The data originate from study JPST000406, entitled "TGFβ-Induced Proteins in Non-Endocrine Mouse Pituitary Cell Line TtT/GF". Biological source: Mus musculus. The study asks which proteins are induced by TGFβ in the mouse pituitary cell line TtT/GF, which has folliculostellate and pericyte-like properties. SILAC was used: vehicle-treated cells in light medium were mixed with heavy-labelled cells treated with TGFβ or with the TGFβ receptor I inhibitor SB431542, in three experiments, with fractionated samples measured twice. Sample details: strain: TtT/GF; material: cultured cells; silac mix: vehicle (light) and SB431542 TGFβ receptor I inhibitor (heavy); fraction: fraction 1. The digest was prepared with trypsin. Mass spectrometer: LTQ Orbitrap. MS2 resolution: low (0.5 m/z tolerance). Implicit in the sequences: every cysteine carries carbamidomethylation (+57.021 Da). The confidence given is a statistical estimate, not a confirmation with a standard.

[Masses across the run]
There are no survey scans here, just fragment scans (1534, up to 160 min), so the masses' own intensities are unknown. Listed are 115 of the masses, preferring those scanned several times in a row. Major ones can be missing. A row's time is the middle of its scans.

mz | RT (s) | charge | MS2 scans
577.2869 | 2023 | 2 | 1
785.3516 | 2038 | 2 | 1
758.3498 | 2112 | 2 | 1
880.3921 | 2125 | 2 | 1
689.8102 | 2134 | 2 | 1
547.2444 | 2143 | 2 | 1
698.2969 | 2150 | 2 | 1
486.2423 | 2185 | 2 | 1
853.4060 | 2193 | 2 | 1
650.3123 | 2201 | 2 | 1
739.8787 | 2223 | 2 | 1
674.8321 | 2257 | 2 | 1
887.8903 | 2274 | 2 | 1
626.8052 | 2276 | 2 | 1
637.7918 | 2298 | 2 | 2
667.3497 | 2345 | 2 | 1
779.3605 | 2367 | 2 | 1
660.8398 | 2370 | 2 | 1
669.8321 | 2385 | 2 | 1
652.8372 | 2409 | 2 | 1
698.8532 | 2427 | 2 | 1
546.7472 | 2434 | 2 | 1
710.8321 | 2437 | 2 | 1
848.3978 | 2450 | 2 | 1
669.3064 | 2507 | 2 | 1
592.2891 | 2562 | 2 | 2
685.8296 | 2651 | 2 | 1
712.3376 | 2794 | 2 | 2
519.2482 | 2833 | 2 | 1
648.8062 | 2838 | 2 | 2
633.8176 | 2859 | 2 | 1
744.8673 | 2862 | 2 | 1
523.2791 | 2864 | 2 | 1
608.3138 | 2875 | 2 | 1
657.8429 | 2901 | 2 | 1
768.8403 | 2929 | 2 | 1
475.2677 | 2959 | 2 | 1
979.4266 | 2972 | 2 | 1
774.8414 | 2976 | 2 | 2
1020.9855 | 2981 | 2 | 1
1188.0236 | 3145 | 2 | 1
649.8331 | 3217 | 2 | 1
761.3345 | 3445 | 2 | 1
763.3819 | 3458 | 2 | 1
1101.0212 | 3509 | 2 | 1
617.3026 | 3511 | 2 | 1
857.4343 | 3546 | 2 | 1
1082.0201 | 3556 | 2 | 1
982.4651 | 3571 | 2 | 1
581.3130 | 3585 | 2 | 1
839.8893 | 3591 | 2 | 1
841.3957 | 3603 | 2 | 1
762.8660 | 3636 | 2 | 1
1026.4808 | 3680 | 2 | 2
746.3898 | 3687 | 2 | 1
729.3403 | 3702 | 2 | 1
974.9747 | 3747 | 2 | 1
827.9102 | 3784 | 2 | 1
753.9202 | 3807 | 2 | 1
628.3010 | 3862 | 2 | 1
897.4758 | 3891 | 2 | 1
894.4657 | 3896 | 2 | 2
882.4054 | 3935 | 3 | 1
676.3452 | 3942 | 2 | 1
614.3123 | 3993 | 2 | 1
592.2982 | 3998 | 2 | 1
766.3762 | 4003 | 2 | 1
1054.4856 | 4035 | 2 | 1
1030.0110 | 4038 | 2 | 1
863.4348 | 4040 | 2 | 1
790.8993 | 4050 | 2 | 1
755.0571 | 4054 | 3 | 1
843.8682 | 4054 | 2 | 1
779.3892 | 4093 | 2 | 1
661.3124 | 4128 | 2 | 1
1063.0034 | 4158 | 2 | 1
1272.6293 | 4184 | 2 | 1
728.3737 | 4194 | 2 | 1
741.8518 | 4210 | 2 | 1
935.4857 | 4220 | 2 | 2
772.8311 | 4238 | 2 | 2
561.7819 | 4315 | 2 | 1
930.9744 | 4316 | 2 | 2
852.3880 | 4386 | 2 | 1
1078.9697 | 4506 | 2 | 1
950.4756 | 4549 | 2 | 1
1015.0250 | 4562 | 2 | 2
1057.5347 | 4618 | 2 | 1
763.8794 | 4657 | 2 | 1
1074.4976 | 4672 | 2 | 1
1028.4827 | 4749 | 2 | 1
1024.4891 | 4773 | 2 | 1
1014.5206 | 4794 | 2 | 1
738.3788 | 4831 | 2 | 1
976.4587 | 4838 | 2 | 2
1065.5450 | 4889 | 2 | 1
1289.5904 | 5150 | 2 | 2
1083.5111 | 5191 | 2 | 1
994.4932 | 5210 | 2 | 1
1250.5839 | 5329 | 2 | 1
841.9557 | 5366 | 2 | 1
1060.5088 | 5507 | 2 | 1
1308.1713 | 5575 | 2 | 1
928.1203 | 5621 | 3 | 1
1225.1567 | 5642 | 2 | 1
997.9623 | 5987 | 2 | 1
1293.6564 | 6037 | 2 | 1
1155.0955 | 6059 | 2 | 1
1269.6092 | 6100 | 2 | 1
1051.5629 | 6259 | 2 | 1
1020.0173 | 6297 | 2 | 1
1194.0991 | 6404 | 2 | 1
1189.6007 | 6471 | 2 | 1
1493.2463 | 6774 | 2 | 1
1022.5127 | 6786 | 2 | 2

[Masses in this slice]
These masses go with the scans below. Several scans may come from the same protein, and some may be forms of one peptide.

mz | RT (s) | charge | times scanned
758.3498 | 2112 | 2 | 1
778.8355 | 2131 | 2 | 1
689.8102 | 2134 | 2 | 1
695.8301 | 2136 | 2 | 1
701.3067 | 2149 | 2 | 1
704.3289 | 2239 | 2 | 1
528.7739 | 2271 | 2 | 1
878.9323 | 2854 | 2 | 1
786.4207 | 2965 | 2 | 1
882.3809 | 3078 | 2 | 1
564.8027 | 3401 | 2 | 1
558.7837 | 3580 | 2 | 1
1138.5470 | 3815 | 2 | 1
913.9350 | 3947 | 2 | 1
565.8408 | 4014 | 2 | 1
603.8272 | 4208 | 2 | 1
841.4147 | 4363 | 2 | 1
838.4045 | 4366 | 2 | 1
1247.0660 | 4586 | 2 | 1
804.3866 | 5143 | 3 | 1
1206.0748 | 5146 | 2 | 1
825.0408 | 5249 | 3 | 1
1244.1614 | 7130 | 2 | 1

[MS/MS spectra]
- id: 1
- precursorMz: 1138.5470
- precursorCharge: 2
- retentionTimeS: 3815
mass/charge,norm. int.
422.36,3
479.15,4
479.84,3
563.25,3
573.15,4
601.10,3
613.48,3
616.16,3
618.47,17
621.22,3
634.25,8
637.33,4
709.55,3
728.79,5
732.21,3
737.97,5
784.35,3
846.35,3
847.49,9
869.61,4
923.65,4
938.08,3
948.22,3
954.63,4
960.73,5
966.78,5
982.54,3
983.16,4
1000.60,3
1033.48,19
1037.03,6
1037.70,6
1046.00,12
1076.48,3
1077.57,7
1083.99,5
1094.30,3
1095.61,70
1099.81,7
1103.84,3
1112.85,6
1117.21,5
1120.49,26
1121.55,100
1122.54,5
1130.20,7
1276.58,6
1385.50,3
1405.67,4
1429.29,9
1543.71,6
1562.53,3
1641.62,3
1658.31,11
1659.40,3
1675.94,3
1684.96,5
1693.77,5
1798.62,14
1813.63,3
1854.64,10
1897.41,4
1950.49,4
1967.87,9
Ion assignments: y3 +LQR[Label:13C(6)] = 422.36, y5 +PV = 618.47, y7 +ND = 847.49, y9 +GE = 1033.48, y11 +NE = 1276.58, y12 +E = 1405.67, y14 +CQ = 1693.77, b8 = 1000.60, b13 = 1543.71, b16 +DPV = 1854.64, b17 +L = 1967.87, b8-H2O = 982.54, b14-NH3 = 1641.62
Match: NIELICQENEGENDPVLQR[Label:13C(6)]
Assignment confidence: confident, 99%
Protein: Microtubule-associated protein RP/EB family member 1 (Mapre1, Q61166)

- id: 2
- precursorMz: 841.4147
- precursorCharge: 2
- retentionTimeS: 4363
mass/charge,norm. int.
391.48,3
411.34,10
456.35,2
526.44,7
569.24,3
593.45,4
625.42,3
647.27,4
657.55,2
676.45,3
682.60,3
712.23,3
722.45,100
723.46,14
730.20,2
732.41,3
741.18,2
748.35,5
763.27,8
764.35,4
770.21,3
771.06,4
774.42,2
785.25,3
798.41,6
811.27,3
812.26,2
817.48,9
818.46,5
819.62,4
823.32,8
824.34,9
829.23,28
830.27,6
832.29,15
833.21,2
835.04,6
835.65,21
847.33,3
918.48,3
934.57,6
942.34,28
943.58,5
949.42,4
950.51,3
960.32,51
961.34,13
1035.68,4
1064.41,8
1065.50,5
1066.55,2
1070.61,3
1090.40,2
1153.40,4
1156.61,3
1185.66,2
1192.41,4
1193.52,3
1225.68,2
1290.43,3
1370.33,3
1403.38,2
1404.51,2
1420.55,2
Ion assignments: y3 +VMR[Label:13C(6)] = 411.34, y4 +D = 526.44, y5 +V = 625.42, y6 +P = 722.45, y7 +I = 835.65, y8 +V = 934.57, y9 +T = 1035.68, b6 = 647.27, b7 +T = 748.35, b8 +V = 847.33, b9 +I = 960.32, b11 +PV = 1156.61, y7-H2O = 817.48, b9-H2O = 942.34, prec-H2O 2+ = 832.29, y6 isotope = 723.46, b9 isotope = 961.34
Match: GAEEMETVIPVDVMR[Label:13C(6)]
Assignment confidence: confident, 99%
Protein: Parkinson disease protein 7 homolog (Park7, Q99LX0)

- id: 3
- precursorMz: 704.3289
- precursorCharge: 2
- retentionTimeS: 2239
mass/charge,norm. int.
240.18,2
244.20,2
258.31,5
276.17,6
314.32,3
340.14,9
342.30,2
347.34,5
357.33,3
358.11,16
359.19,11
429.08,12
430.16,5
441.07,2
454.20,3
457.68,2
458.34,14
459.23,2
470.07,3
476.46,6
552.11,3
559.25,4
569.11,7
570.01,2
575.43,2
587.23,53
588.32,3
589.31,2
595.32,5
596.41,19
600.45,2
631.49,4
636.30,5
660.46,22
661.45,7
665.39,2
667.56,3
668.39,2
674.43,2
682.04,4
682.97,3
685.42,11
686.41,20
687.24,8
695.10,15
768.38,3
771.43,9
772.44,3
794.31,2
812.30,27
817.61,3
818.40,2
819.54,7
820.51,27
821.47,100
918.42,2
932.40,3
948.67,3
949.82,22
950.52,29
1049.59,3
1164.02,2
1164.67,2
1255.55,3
Ion assignments: y6 = 596.41, y9 +PGA = 821.47, y10 +E = 950.52, y11 +V = 1049.59, y12 +D = 1164.67, b2 +DQ = 244.20, b3 +D = 359.19, b4 +V = 458.34, b5 +E = 587.23, b8 +PGA = 812.30, b13 = 1255.55, b8-H2O = 794.31, a5 = 559.25, prec-H2O 2+ = 695.10, b4 isotope = 459.23, b5 isotope = 588.32
Match: DQDVEPGAPSMGAK[Label:13C(6)]
Assignment confidence: confident, 99%
Protein: Bifunctional glutamate/proline--tRNA ligase (Eprs1, Q8CGC7)

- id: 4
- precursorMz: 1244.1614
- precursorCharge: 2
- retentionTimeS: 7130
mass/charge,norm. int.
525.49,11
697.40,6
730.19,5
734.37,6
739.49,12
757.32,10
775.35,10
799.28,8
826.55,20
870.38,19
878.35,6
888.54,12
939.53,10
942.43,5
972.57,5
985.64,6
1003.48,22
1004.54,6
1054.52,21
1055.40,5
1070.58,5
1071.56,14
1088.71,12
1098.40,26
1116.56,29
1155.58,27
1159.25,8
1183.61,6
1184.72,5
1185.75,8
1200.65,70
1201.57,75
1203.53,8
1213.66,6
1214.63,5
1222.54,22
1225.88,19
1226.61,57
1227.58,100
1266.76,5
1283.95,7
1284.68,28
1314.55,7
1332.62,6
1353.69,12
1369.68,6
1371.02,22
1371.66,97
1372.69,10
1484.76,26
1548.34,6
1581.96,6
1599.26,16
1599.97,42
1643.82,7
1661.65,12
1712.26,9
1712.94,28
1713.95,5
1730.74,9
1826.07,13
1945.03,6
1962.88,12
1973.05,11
Ion assignments: y5 = 525.49, y7 +TL = 739.49, y8 +S = 826.55, y9 +L = 939.53, y10 +D = 1054.52, y11 +T = 1155.58, y12 +E = 1284.68, y13 +S = 1371.66, y14 +I = 1484.76, y15 +D = 1599.97, y16 +L = 1712.94, y17 +L = 1826.07, y18 +F = 1973.05, y22 2+ = 1159.25, b8 = 775.35, b9 +L = 888.54, b10 +D = 1003.48, b11 +I = 1116.56, b12 +S = 1203.53, b13 +E = 1332.62, b16 +TDL = 1661.65, b19 +STL = 1962.88, y12-H2O = 1266.76, y13-H2O = 1353.69, b8-H2O = 757.32, b9-H2O = 870.38, b10-H2O = 985.64, b13-H2O = 1314.55, b16-H2O = 1643.82, b17-H2O = 1730.74, b19-H2O = 1945.03, a11 = 1088.71, b10 isotope = 1004.54, y10 isotope = 1055.40, y13 isotope = 1372.69, y16 isotope = 1713.95
Match: LGSAADFLLDISETDLSTLTASIK[Label:13C(6)]
Assignment confidence: confident, 99%
Protein: Filamin-B (Flnb, Q80X90)

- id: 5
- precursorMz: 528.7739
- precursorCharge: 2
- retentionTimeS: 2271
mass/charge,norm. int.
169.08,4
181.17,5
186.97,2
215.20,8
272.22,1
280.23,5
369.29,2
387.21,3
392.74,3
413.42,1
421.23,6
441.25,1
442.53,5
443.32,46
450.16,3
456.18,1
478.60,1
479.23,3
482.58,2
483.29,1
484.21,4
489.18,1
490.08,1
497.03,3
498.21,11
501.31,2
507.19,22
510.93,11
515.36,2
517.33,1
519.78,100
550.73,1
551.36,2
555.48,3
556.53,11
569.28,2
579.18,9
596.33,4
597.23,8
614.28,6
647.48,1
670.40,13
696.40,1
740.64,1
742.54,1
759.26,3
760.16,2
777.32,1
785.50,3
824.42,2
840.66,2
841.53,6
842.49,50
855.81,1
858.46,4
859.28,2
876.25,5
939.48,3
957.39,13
Ion assignments: y1 +R[Label:13C(6)] = 181.17, y2 +V = 280.23, y3 +Y = 443.32, y4 +I = 556.53, y5 +N = 670.40, y6 +D = 785.50, y7 +G = 842.49, y8 +D = 957.39, y8 2+ = 479.23, b2 +VD = 215.20, b4 +GD = 387.21, b5 +N = 501.31, b6 +I = 614.28, b7 +Y = 777.32, y8-H2O = 939.48, b4-H2O = 369.29, b5-NH3 = 484.21, b6-H2O = 596.33, b6-NH3 = 597.23, b8-H2O = 858.46, prec-H2O 2+ = 519.78, b8-H2O isotope = 859.28
Match: VDGDNIYVR[Label:13C(6)]
Assignment confidence: confident, 99%
Protein: Band 4.1-like protein 2 (Epb41l2, O70318)

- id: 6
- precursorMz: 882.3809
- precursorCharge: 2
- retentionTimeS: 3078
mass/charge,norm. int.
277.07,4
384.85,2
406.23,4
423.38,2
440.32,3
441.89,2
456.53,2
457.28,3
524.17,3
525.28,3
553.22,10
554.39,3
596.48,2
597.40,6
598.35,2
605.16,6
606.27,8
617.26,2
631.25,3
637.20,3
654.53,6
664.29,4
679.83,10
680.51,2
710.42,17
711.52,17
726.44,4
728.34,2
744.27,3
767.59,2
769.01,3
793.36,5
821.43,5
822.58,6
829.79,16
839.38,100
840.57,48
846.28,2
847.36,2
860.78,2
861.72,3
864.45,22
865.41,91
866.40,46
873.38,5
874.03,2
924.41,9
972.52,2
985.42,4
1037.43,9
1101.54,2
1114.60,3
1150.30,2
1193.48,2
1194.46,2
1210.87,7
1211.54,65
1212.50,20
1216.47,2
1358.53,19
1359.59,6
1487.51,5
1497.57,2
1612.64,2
Ion assignments: y8 = 985.42, y9 +E = 1114.60, y10 +P = 1211.54, y10 2+ = 606.27, y11 +F = 1358.53, y11 2+ = 679.83, y12 +E = 1487.51, y12 2+ = 744.27, b2 +IY = 277.07, b3 +E = 406.23, b4 +F = 553.22, b12 = 1497.57, y5-NH3 = 637.20, y10-H2O = 1193.48, prec-H2O 2+ = 873.38, b4 isotope = 554.39, y10 isotope = 1212.50, y11 isotope = 1359.59
Match: IYEFPETDDEEENK[Label:13C(6)]
Assignment confidence: confident, 99%
Protein: Septin-7 (Septin7, O55131)

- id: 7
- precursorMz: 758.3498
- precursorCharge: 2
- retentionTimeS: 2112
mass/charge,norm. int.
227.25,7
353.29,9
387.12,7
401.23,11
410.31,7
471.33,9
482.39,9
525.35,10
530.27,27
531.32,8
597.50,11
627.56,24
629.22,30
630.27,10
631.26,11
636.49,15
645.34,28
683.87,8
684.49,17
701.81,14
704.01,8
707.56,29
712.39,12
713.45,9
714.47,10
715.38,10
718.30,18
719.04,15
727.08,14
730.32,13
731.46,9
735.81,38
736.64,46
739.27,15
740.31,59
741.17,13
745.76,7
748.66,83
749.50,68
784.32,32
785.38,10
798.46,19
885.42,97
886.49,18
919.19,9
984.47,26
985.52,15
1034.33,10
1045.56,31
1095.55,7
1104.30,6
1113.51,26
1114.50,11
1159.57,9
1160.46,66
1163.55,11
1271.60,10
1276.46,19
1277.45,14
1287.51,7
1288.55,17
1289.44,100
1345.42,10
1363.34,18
Ion assignments: y3 +TVK[Label:13C(6)] = 353.29, y4 +E = 482.39, y5 +D = 597.50, y6 +S = 684.49, y7 +N = 798.46, y8 +S = 885.42, y9 +C = 1045.56, y10 +D = 1160.46, y11 +E = 1289.44, y11 2+ = 645.34, y12 2+ +I = 701.81, b2 +II = 227.25, b4 +ED = 471.33, b5 +C = 631.26, b6 +S = 718.30, b8 +NS = 919.19, b9 +D = 1034.33, b10 +E = 1163.55, y11-H2O = 1271.60, b12-H2O = 1345.42, y8 isotope = 886.49
Match: IIEDCSNSDETVK[Label:13C(6)]
Assignment confidence: confident, 99%
Protein: Ubiquitin carboxyl-terminal hydrolase 9X (Usp9x, P70398)

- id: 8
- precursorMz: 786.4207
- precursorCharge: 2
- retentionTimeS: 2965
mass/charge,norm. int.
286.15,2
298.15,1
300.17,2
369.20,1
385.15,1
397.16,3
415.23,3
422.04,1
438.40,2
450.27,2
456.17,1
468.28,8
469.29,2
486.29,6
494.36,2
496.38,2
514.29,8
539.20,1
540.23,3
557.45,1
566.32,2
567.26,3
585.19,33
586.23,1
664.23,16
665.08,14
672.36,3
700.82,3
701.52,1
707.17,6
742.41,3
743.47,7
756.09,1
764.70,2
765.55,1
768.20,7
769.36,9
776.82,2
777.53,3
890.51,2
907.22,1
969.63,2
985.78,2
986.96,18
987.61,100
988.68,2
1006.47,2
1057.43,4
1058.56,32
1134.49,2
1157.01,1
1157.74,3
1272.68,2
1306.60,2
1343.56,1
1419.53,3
Ion assignments: y4 = 438.40, y9 = 987.61, y9 2+ = 494.36, y10 +A = 1058.56, y11 +V = 1157.74, y13 2+ +AD = 672.36, b4 = 415.23, b5 +V = 514.29, b6 +A = 585.19, b10 = 1006.47, b11 +Q = 1134.49, b14 +GDL = 1419.53, y9-H2O = 969.63, b4-H2O = 397.16, b6-H2O = 567.26, b7-H2O = 664.23, a5 = 486.29, prec-H2O 2+ = 777.53, b6 isotope = 586.23
Match: VEADVAPPQVQGDLK[Label:13C(6)]
Assignment confidence: confident, 99%
Protein: AHNAK nucleoprotein 2 (Ahnak2, A0A7N9VR94)

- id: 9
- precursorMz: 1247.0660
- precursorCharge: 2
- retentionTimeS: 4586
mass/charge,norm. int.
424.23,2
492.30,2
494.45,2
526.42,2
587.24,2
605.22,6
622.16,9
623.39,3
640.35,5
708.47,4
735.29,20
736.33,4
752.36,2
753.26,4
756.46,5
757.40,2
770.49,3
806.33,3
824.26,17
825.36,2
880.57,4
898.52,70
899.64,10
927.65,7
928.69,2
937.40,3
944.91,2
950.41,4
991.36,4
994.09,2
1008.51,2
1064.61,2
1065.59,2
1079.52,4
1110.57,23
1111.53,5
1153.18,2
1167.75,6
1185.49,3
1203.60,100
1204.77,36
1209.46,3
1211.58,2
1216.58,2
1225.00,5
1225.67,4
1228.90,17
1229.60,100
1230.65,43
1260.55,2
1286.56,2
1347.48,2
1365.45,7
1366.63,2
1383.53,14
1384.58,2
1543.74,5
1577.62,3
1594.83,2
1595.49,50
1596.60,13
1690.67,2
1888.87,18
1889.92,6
Ion assignments: y4 = 492.30, y8 = 898.52, y10 +PD = 1110.57, y14 = 1543.74, y15 +F = 1690.67, y17 +PT = 1888.87, y20 2+ +GPD = 1079.52, b9 = 950.41, b13 = 1383.53, b15 +PD = 1595.49, y8-H2O = 880.57, b13-H2O = 1365.45, b15-H2O = 1577.62, y8 isotope = 899.64, y10 isotope = 1111.53, b13-H2O isotope = 1366.63, b13 isotope = 1384.58, b15 isotope = 1596.60, y17 isotope = 1889.92
Match: MGFGPDPTFSSCVPDPPVISEEK
Assignment confidence: fairly confident, 90%
Protein: Latent-transforming growth factor beta-binding protein 1 (Ltbp1, Q8CG19)

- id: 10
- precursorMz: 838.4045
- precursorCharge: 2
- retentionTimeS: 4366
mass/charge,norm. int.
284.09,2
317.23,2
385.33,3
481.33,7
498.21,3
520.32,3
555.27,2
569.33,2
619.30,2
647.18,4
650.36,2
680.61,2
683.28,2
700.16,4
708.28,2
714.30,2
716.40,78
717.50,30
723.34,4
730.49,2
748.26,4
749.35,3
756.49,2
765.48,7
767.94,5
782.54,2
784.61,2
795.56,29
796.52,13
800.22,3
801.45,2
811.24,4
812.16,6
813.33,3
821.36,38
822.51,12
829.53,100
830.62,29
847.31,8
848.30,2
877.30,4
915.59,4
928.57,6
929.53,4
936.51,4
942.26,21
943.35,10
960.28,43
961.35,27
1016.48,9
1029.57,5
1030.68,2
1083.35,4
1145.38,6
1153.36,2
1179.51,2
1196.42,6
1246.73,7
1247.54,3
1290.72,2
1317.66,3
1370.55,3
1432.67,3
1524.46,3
Relative to scan 2, this peptide measures about 6.02 Da lighter. Shared peaks include scan 2's b6, b7, b8 and b9. Shifted by that mass: that scan's y4 to 520.32, y6 to 716.40, y8 to 928.57, y9 to 1029.57.
Ion assignments: y4 = 520.32, y6 +PV = 716.40, y8 +VI = 928.57, y9 +T = 1029.57, b6 = 647.18, b7 +T = 748.26, b8 +V = 847.31, b9 +I = 960.28, b13 = 1370.55, y6 isotope = 717.50, b7 isotope = 749.35, b8 isotope = 848.30, y8 isotope = 929.53, b9 isotope = 961.35, y9 isotope = 1030.68
Match: GAEEMETVIPVDVMR
Assignment confidence: confident, 99%
Protein: Parkinson disease protein 7 homolog (Park7, Q99LX0)

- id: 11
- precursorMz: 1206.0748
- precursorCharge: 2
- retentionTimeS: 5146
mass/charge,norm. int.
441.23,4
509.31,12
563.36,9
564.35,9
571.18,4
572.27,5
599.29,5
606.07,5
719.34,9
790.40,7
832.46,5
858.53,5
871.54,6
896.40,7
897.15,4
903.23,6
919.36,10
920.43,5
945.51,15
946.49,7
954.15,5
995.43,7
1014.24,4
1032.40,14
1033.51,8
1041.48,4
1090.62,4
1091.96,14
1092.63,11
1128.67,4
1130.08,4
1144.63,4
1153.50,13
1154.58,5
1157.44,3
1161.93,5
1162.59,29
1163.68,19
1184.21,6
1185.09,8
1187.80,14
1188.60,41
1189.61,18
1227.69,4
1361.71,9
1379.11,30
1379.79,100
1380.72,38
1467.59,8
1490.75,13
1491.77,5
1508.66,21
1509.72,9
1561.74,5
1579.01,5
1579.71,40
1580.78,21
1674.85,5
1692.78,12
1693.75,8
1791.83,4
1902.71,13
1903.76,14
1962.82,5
Ion assignments: y4 = 509.31, y7 +SFD = 858.53, y8 +H = 995.43, y10 +GT = 1153.50, y12 +PE = 1379.79, y13 +E = 1508.66, y14 +A = 1579.71, y14 2+ = 790.40, y15 +I = 1692.78, y16 +V = 1791.83, y16 2+ = 896.40, y17 2+ +D = 954.15, y19 2+ +FE = 1091.96, b6 = 719.34, b7 +I = 832.46, b9 +AE = 1032.40, b17 = 1902.71, b20 2+ +GIW = 1130.08, y13-H2O = 1490.75, y14-H2O = 1561.74, y15-H2O = 1674.85, b9 isotope = 1033.51, y10 isotope = 1154.58, y12 isotope = 1380.72, y13-H2O isotope = 1491.77, y13 isotope = 1509.72, y14 isotope = 1580.78, y15 isotope = 1693.75, b17 isotope = 1903.76
Match: IDFEDVIAEPEGTHSFDGIWK[Label:13C(6)]
Assignment confidence: confident, 99%
Protein: Caveolin-1 (Cav1, P49817)

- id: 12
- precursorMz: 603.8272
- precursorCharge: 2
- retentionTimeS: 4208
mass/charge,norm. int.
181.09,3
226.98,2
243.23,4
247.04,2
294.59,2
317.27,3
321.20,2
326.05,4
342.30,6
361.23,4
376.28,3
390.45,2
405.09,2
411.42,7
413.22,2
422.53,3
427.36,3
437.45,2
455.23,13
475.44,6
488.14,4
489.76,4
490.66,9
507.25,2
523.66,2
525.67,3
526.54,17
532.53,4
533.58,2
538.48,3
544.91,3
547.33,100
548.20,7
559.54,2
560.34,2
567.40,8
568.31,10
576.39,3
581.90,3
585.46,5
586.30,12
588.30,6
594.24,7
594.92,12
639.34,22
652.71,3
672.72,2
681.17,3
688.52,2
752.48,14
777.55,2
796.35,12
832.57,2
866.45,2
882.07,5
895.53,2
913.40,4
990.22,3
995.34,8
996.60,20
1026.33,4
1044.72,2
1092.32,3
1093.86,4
Ion assignments: y1 +R[Label:13C(6)] = 181.09, y3 +MV = 411.42, y4 +D = 526.54, y5 +I = 639.34, y6 +I = 752.48, y8 +DE = 996.60, y9 2+ +P = 547.33, b3 +IPD = 326.05, b4 +E = 455.23, b5 +I = 568.31, b7 +ID = 796.35, a4 = 427.36, prec-H2O 2+ = 594.92
Match: IPDEIIDMVR[Label:13C(6)]
Assignment confidence: confident, 99%
Protein: U6 snRNA-associated Sm-like protein LSm4 (Lsm4, Q9QXA5)

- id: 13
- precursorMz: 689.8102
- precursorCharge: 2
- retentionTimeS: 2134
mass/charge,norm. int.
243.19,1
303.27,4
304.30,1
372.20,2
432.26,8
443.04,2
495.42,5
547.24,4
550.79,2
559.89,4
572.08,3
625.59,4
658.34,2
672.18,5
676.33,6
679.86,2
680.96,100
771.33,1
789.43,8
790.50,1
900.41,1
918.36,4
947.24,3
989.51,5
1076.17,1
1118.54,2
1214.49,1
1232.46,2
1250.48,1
Ion assignments: y2 +RK = 303.27, y3 +E = 432.26, y4 +D = 547.24, y5 +E = 676.33, y6 +L = 789.43, y7 +E = 918.36, y8 +A = 989.51, y8 2+ = 495.42, y9 +E = 1118.54, y9 2+ = 559.89, b8 = 947.24, y5-H2O = 658.34, y7-H2O = 900.41, y9-H2O 2+ = 550.79, b3-H2O = 372.20, b4-H2O = 443.04, b5-H2O = 572.08, b10-H2O = 1214.49, prec-H2O 2+ = 680.96, y6 isotope = 790.50
Match: EMEAELEDERK
Assignment confidence: confident, 99%
Protein: Myosin-9 (Myh9, Q8VDD5)

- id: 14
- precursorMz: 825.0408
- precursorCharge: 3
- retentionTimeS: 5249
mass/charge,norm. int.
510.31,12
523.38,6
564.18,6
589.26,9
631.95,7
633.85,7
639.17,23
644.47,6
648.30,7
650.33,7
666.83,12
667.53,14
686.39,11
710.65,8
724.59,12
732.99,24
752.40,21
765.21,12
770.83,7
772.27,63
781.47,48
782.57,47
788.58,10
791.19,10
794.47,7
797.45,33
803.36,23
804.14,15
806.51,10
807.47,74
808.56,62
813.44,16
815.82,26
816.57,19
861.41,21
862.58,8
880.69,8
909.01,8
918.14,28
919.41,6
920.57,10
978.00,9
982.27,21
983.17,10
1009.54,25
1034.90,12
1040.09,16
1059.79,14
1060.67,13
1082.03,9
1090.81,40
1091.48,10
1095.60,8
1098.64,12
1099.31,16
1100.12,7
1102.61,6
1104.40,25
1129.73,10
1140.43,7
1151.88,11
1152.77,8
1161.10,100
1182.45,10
Ion assignments: y4 = 510.31, y5 +E = 639.17, y6 +I = 752.40, y7 +Q = 880.69, y8 +E = 1009.54, y9 +M = 1140.43, y11 2+ +CA = 686.39, y15 2+ = 920.57, y16 2+ +D = 978.00, b9 = 1102.61, b10 2+ +C = 631.95, b11 2+ +A = 667.53, b12 2+ +M = 732.99, b13 2+ +E = 797.45, b14 2+ +Q = 861.41, b15 2+ +I = 918.14, b16 2+ +E = 982.27, b17 2+ +D = 1040.09, b18 2+ +E = 1104.40, b19 2+ +I = 1161.10, y13-H2O 2+ = 807.47, b15-H2O 2+ = 909.01, b18-H2O 2+ = 1095.60
Match: FQQDDAHIFCAMEQIEDEIK[Label:13C(6)]
Assignment confidence: confident, 99%
Protein: Threonine--tRNA ligase 1, cytoplasmic (Tars1, Q9D0R2)

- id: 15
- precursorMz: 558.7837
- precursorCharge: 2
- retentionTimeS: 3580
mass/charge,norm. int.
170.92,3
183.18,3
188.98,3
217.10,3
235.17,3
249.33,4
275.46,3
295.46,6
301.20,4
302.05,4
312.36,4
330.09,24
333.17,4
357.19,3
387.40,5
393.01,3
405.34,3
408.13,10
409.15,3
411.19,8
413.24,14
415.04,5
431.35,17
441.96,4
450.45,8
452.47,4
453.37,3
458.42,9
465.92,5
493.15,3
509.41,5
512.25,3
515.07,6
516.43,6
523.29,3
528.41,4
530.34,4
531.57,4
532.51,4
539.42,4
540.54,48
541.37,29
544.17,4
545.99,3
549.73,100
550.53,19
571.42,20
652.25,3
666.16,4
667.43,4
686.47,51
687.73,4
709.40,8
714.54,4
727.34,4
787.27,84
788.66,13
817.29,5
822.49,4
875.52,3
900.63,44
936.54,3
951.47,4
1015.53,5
Ion assignments: y2 +NR[Label:13C(6)] = 295.46, y3 +L = 408.13, y4 +Y = 571.42, y5 +D = 686.47, y6 +T = 787.27, y7 +L = 900.63, y8 +D = 1015.53, b2 +TD = 217.10, b3 +L = 330.09, b4 +T = 431.35, b6 +DY = 709.40, b7 +L = 822.49, b8 +N = 936.54, b3-H2O = 312.36, b4-H2O = 413.24, b5-H2O = 528.41, prec-H2O 2+ = 549.73, y3 isotope = 409.15
Match: TDLTDYLNR[Label:13C(6)]
Assignment confidence: confident, 99%
Protein: Cytochrome b-c1 complex subunit 1, mitochondrial (Uqcrc1, Q9CZ13)

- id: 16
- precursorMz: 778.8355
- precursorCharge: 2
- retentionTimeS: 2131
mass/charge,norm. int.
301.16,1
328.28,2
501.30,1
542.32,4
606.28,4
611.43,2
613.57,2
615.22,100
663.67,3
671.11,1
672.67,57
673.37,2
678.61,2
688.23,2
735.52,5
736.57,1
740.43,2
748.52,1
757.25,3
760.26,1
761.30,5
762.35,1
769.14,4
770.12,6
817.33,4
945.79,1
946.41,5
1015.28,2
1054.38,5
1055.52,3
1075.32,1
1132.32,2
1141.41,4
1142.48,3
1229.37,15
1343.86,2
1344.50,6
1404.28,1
Ion assignments: y5 = 542.32, y7 +CD = 817.33, y8 +E = 946.41, y11 +PGE = 1229.37, y11 2+ = 615.22, y12 +D = 1344.50, y12 2+ = 672.67, b6 = 611.43, b7 +E = 740.43, b9 +CD = 1015.28, y11-H2O 2+ = 606.28, y12-H2O 2+ = 663.67, prec-H2O 2+ = 770.12
Match: LVDPGEECDCGTAK[Label:13C(6)]
Assignment confidence: confident, 99%
Protein: Disintegrin and metalloproteinase domain-containing protein 9 (Adam9, Q61072)

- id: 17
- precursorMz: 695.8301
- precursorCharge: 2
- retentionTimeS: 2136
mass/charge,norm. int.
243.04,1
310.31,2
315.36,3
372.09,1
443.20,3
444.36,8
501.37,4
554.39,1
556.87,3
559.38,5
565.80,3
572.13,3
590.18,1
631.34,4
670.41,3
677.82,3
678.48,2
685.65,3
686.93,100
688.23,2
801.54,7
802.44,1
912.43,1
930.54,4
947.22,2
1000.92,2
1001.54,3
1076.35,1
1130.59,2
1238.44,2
Compared with scan 13, the neutral mass is about 12.04 Da heavier. Moved by the same mass: scan 13's y2 to 315.36, y3 to 444.36, y4 to 559.38, y6 to 801.54, y7 to 930.54.
Ion assignments: y2 +R[Label:13C(6)]K[Label:13C(6)] = 315.36, y3 +E = 444.36, y4 +D = 559.38, y6 +LE = 801.54, y7 +E = 930.54, y8 +A = 1001.54, y8 2+ = 501.37, y9 2+ +E = 565.80, y10 2+ +M = 631.34, b5 = 590.18, b9 = 1076.35, y5-H2O = 670.41, y9-H2O 2+ = 556.87, b4-H2O = 443.20, b5-H2O = 572.13, prec-H2O 2+ = 686.93, y6 isotope = 802.44
Match: EMEAELEDER[Label:13C(6)]K[Label:13C(6)]
Assignment confidence: confident, 99%
Protein: Myosin-9 (Myh9, Q8VDD5)

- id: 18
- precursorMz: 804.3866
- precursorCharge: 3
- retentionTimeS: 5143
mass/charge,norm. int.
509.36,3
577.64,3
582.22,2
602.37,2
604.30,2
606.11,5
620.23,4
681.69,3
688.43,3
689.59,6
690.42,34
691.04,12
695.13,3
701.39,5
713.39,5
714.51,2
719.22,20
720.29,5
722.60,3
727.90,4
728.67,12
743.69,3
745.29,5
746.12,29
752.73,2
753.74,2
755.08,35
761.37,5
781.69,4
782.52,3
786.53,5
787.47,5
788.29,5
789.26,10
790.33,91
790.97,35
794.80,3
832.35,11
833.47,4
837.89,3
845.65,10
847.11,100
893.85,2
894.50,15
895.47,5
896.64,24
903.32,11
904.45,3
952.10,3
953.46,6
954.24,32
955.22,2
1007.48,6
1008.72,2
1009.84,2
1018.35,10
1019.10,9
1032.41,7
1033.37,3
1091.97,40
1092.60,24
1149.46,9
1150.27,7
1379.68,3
The same neutral mass as scan 11, in a different charge state and at about the same time. The peaks in common include that scan's b7, b9, y4, y12, y14 2+, y16 2+, y17 2+ and y19 2+.
Ion assignments: y4 = 509.36, y12 = 1379.68, y12 2+ = 690.42, y13 2+ +E = 755.08, y14 2+ +A = 790.33, y15 2+ +I = 847.11, y16 2+ +V = 896.64, y17 2+ +D = 954.24, y18 2+ +E = 1018.35, y19 2+ +F = 1091.97, y19 3+ = 728.67, y20 2+ +D = 1149.46, b5 = 620.23, b6 +V = 719.22, b7 +I = 832.35, b8 +A = 903.32, b9 +E = 1032.41, b16 2+ = 894.50, y13-H2O 2+ or y13-NH3 2+ = 746.12, b6 isotope = 720.29, b7 isotope = 833.47, b8 isotope = 904.45, b9 isotope = 1033.37
Match: IDFEDVIAEPEGTHSFDGIWK[Label:13C(6)]
Assignment confidence: confident, 99%
Protein: Caveolin-1 (Cav1, P49817)

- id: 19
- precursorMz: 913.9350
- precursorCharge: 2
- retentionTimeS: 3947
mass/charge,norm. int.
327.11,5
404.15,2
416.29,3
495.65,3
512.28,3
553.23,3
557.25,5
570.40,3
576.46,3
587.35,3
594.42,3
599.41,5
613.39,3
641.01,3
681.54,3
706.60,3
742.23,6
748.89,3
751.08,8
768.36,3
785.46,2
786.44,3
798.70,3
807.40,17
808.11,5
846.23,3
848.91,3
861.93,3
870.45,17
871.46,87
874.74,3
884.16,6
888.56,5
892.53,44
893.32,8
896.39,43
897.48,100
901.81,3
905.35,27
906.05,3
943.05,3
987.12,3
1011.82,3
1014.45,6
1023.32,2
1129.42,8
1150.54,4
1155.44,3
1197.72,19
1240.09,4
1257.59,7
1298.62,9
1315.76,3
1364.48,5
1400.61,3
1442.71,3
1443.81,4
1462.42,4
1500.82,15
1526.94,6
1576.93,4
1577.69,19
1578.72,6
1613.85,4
Ion assignments: y4 = 512.28, y6 +TE = 742.23, y9 +ANS = 1014.45, y10 +D = 1129.42, y11 +Q = 1257.59, y13 +GW = 1500.82, y14 +L = 1613.85, y14 2+ = 807.40, b3 +NVL = 327.11, b5 +GW = 570.40, b13 = 1462.42, b14 +D = 1577.69, b5-NH3 = 553.23, b12-NH3 = 1298.62, a7 = 785.46, b14 isotope = 1578.72
Match: NVLGWQDANSTEFDPK[Label:13C(6)]
Assignment confidence: confident, 99%
Protein: CTP synthase 1 (Ctps1, P70698)

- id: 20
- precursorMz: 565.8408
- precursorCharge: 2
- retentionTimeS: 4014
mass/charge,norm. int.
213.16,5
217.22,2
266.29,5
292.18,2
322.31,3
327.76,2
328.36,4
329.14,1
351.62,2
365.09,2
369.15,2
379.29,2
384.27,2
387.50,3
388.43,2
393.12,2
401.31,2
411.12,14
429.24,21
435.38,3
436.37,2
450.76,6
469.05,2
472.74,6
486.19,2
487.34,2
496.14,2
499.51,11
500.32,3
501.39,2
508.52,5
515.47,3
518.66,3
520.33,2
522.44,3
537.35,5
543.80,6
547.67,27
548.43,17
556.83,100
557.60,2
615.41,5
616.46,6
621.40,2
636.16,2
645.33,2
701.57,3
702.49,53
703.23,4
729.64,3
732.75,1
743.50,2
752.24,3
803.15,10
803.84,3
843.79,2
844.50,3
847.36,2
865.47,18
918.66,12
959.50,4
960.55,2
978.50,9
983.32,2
Ion assignments: y2 +IK[Label:13C(6)] = 266.29, y3 +I = 379.29, y6 +PIL = 702.49, y8 +DT = 918.66, b2 +DP = 213.16, b3 +D = 328.36, b4 +T = 429.24, b8 = 865.47, b9 +I = 978.50, y9-H2O 2+ = 499.51, b4-H2O = 411.12, b6-H2O = 621.40, prec-H2O 2+ = 556.83
Match: DPDTPILIIK[Label:13C(6)]
Assignment confidence: confident, 99%
Protein: Advillin (Avil, O88398)

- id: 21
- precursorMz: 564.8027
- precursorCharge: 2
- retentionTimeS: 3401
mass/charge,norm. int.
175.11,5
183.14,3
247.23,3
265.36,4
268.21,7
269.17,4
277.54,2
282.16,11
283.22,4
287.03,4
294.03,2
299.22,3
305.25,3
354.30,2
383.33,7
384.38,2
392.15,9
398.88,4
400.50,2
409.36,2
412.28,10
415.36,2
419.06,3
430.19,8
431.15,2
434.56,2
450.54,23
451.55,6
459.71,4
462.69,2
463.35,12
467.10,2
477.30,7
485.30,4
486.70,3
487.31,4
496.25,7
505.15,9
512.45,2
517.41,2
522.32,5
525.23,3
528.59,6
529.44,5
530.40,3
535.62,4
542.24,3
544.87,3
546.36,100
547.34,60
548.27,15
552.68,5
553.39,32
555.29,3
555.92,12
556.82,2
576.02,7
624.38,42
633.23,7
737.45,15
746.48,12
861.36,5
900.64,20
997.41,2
Ion assignments: y2 +SR[Label:13C(6)] = 268.21, y3 +D = 383.33, y4 +L = 496.25, y5 +G = 553.39, y6 +A = 624.38, y7 +I = 737.45, y8 +Y = 900.64, b3 +IDY = 392.15, b4 +I = 505.15, b6 +AG = 633.23, b7 +L = 746.48, b8 +D = 861.36, b4-H2O = 487.31, a4 = 477.30, prec-H2O 2+ = 555.92, y3 isotope = 384.38
Match: IDYIAGLDSR[Label:13C(6)]
Assignment confidence: confident, 99%
Protein: Adenine phosphoribosyltransferase (Aprt, P08030)

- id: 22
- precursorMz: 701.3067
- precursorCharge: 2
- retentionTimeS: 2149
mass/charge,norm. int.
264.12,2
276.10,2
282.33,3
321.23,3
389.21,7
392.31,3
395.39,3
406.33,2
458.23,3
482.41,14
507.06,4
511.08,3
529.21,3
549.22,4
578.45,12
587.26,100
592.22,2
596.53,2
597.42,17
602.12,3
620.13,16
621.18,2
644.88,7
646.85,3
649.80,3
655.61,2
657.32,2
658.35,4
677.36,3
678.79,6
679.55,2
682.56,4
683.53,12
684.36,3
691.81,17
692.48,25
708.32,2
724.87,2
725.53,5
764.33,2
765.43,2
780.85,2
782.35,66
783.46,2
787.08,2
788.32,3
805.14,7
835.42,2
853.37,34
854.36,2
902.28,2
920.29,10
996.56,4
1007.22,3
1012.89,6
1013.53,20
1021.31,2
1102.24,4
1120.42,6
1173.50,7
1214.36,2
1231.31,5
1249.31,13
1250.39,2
Ion assignments: y2 +EK[Label:13C(6)] = 282.33, y3 +L = 395.39, y4 +S = 482.41, y5 +D = 597.42, y6 +Q = 725.53, y7 +G = 782.35, y8 +A = 853.37, y9 +C = 1013.53, y10 +C = 1173.50, y10 2+ = 587.26, y11 2+ +D = 644.88, b3 +LDC = 389.21, b4 +C = 549.22, b5 +A = 620.13, b6 +G = 677.36, b7 +Q = 805.14, b8 +D = 920.29, b9 +S = 1007.22, b10 +L = 1120.42, b11 +E = 1249.31, y2-H2O = 264.12, y7-NH3 = 765.43, y9-NH3 = 996.56, y10-H2O 2+ = 578.45, b5-H2O = 602.12, b7-NH3 = 788.32, b11-H2O = 1231.31, a5 = 592.22, prec-H2O 2+ = 692.48, b5 isotope = 621.18, y7 isotope = 783.46, y8 isotope = 854.36, b11 isotope = 1250.39
Match: LDCCAGQDSLEK[Label:13C(6)]
Assignment confidence: confident, 99%
Protein: Secernin-1 (Scrn1, Q9CZC8)

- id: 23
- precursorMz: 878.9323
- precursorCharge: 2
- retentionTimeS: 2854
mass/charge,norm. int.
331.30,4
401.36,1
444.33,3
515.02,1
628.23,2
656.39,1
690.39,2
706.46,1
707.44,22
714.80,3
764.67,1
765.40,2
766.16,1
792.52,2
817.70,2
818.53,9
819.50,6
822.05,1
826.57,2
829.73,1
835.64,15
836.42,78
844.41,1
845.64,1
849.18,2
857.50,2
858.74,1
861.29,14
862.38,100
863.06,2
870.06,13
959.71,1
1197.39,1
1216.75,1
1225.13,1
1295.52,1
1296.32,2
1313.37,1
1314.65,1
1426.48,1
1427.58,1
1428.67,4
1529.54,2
Ion assignments: y3 +PSK = 331.30, y4 +I = 444.33, y14 = 1428.67, y14 2+ = 714.80, y15 2+ +T = 765.40, prec-H2O 2+ = 870.06
Match: QVTPDGESDEVGVIPSK
Assignment confidence: fairly confident, 85%
Other possibilities: none of these, doubtful, 15%
Protein: Disks large homolog 1 (Dlg1, Q811D0)

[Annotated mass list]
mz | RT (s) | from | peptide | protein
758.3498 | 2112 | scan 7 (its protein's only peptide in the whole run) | IIEDCSNSDETVK[Label:13C(6)] | Usp9x (rests on one peptide)
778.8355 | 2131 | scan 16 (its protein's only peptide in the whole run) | LVDPGEECDCGTAK[Label:13C(6)] | Adam9 (rests on one peptide)
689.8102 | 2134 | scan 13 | EMEAELEDERK | Myh9
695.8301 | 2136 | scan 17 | EMEAELEDER[Label:13C(6)]K[Label:13C(6)] | Myh9
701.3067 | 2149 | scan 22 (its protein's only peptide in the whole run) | LDCCAGQDSLEK[Label:13C(6)] | Scrn1 (rests on one peptide)
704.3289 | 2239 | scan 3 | DQDVEPGAPSMGAK[Label:13C(6)] | Eprs1
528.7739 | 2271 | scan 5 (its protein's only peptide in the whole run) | VDGDNIYVR[Label:13C(6)] | Epb41l2 (rests on one peptide)
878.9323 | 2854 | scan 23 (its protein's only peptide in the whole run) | QVTPDGESDEVGVIPSK | Dlg1 (rests on one peptide)
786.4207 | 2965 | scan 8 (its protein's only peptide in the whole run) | VEADVAPPQVQGDLK[Label:13C(6)] | Ahnak2 (rests on one peptide)
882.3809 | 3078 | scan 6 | IYEFPETDDEEENK[Label:13C(6)] | Septin7
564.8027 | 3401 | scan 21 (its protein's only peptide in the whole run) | IDYIAGLDSR[Label:13C(6)] | Aprt (rests on one peptide)
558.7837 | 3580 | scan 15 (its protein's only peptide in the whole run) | TDLTDYLNR[Label:13C(6)] | Uqcrc1 (rests on one peptide)
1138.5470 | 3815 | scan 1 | NIELICQENEGENDPVLQR[Label:13C(6)] | Mapre1
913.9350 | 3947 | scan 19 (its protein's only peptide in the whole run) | NVLGWQDANSTEFDPK[Label:13C(6)] | Ctps1 (rests on one peptide)
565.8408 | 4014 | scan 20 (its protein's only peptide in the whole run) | DPDTPILIIK[Label:13C(6)] | Avil (rests on one peptide)
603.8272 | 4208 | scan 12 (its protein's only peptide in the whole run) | IPDEIIDMVR[Label:13C(6)] | Lsm4 (rests on one peptide)
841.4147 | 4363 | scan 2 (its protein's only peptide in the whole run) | GAEEMETVIPVDVMR[Label:13C(6)] | Park7 (rests on one peptide)
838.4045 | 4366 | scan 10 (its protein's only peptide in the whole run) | GAEEMETVIPVDVMR | Park7 (rests on one peptide)
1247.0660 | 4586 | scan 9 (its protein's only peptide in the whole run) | MGFGPDPTFSSCVPDPPVISEEK | Ltbp1 (rests on one peptide)
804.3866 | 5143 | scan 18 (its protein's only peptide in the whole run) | IDFEDVIAEPEGTHSFDGIWK[Label:13C(6)] | Cav1 (rests on one peptide)
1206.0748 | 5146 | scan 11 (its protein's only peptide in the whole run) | IDFEDVIAEPEGTHSFDGIWK[Label:13C(6)] | Cav1 (rests on one peptide)
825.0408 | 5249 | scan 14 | FQQDDAHIFCAMEQIEDEIK[Label:13C(6)] | Tars1
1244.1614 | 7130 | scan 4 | LGSAADFLLDISETDLSTLTASIK[Label:13C(6)] | Flnb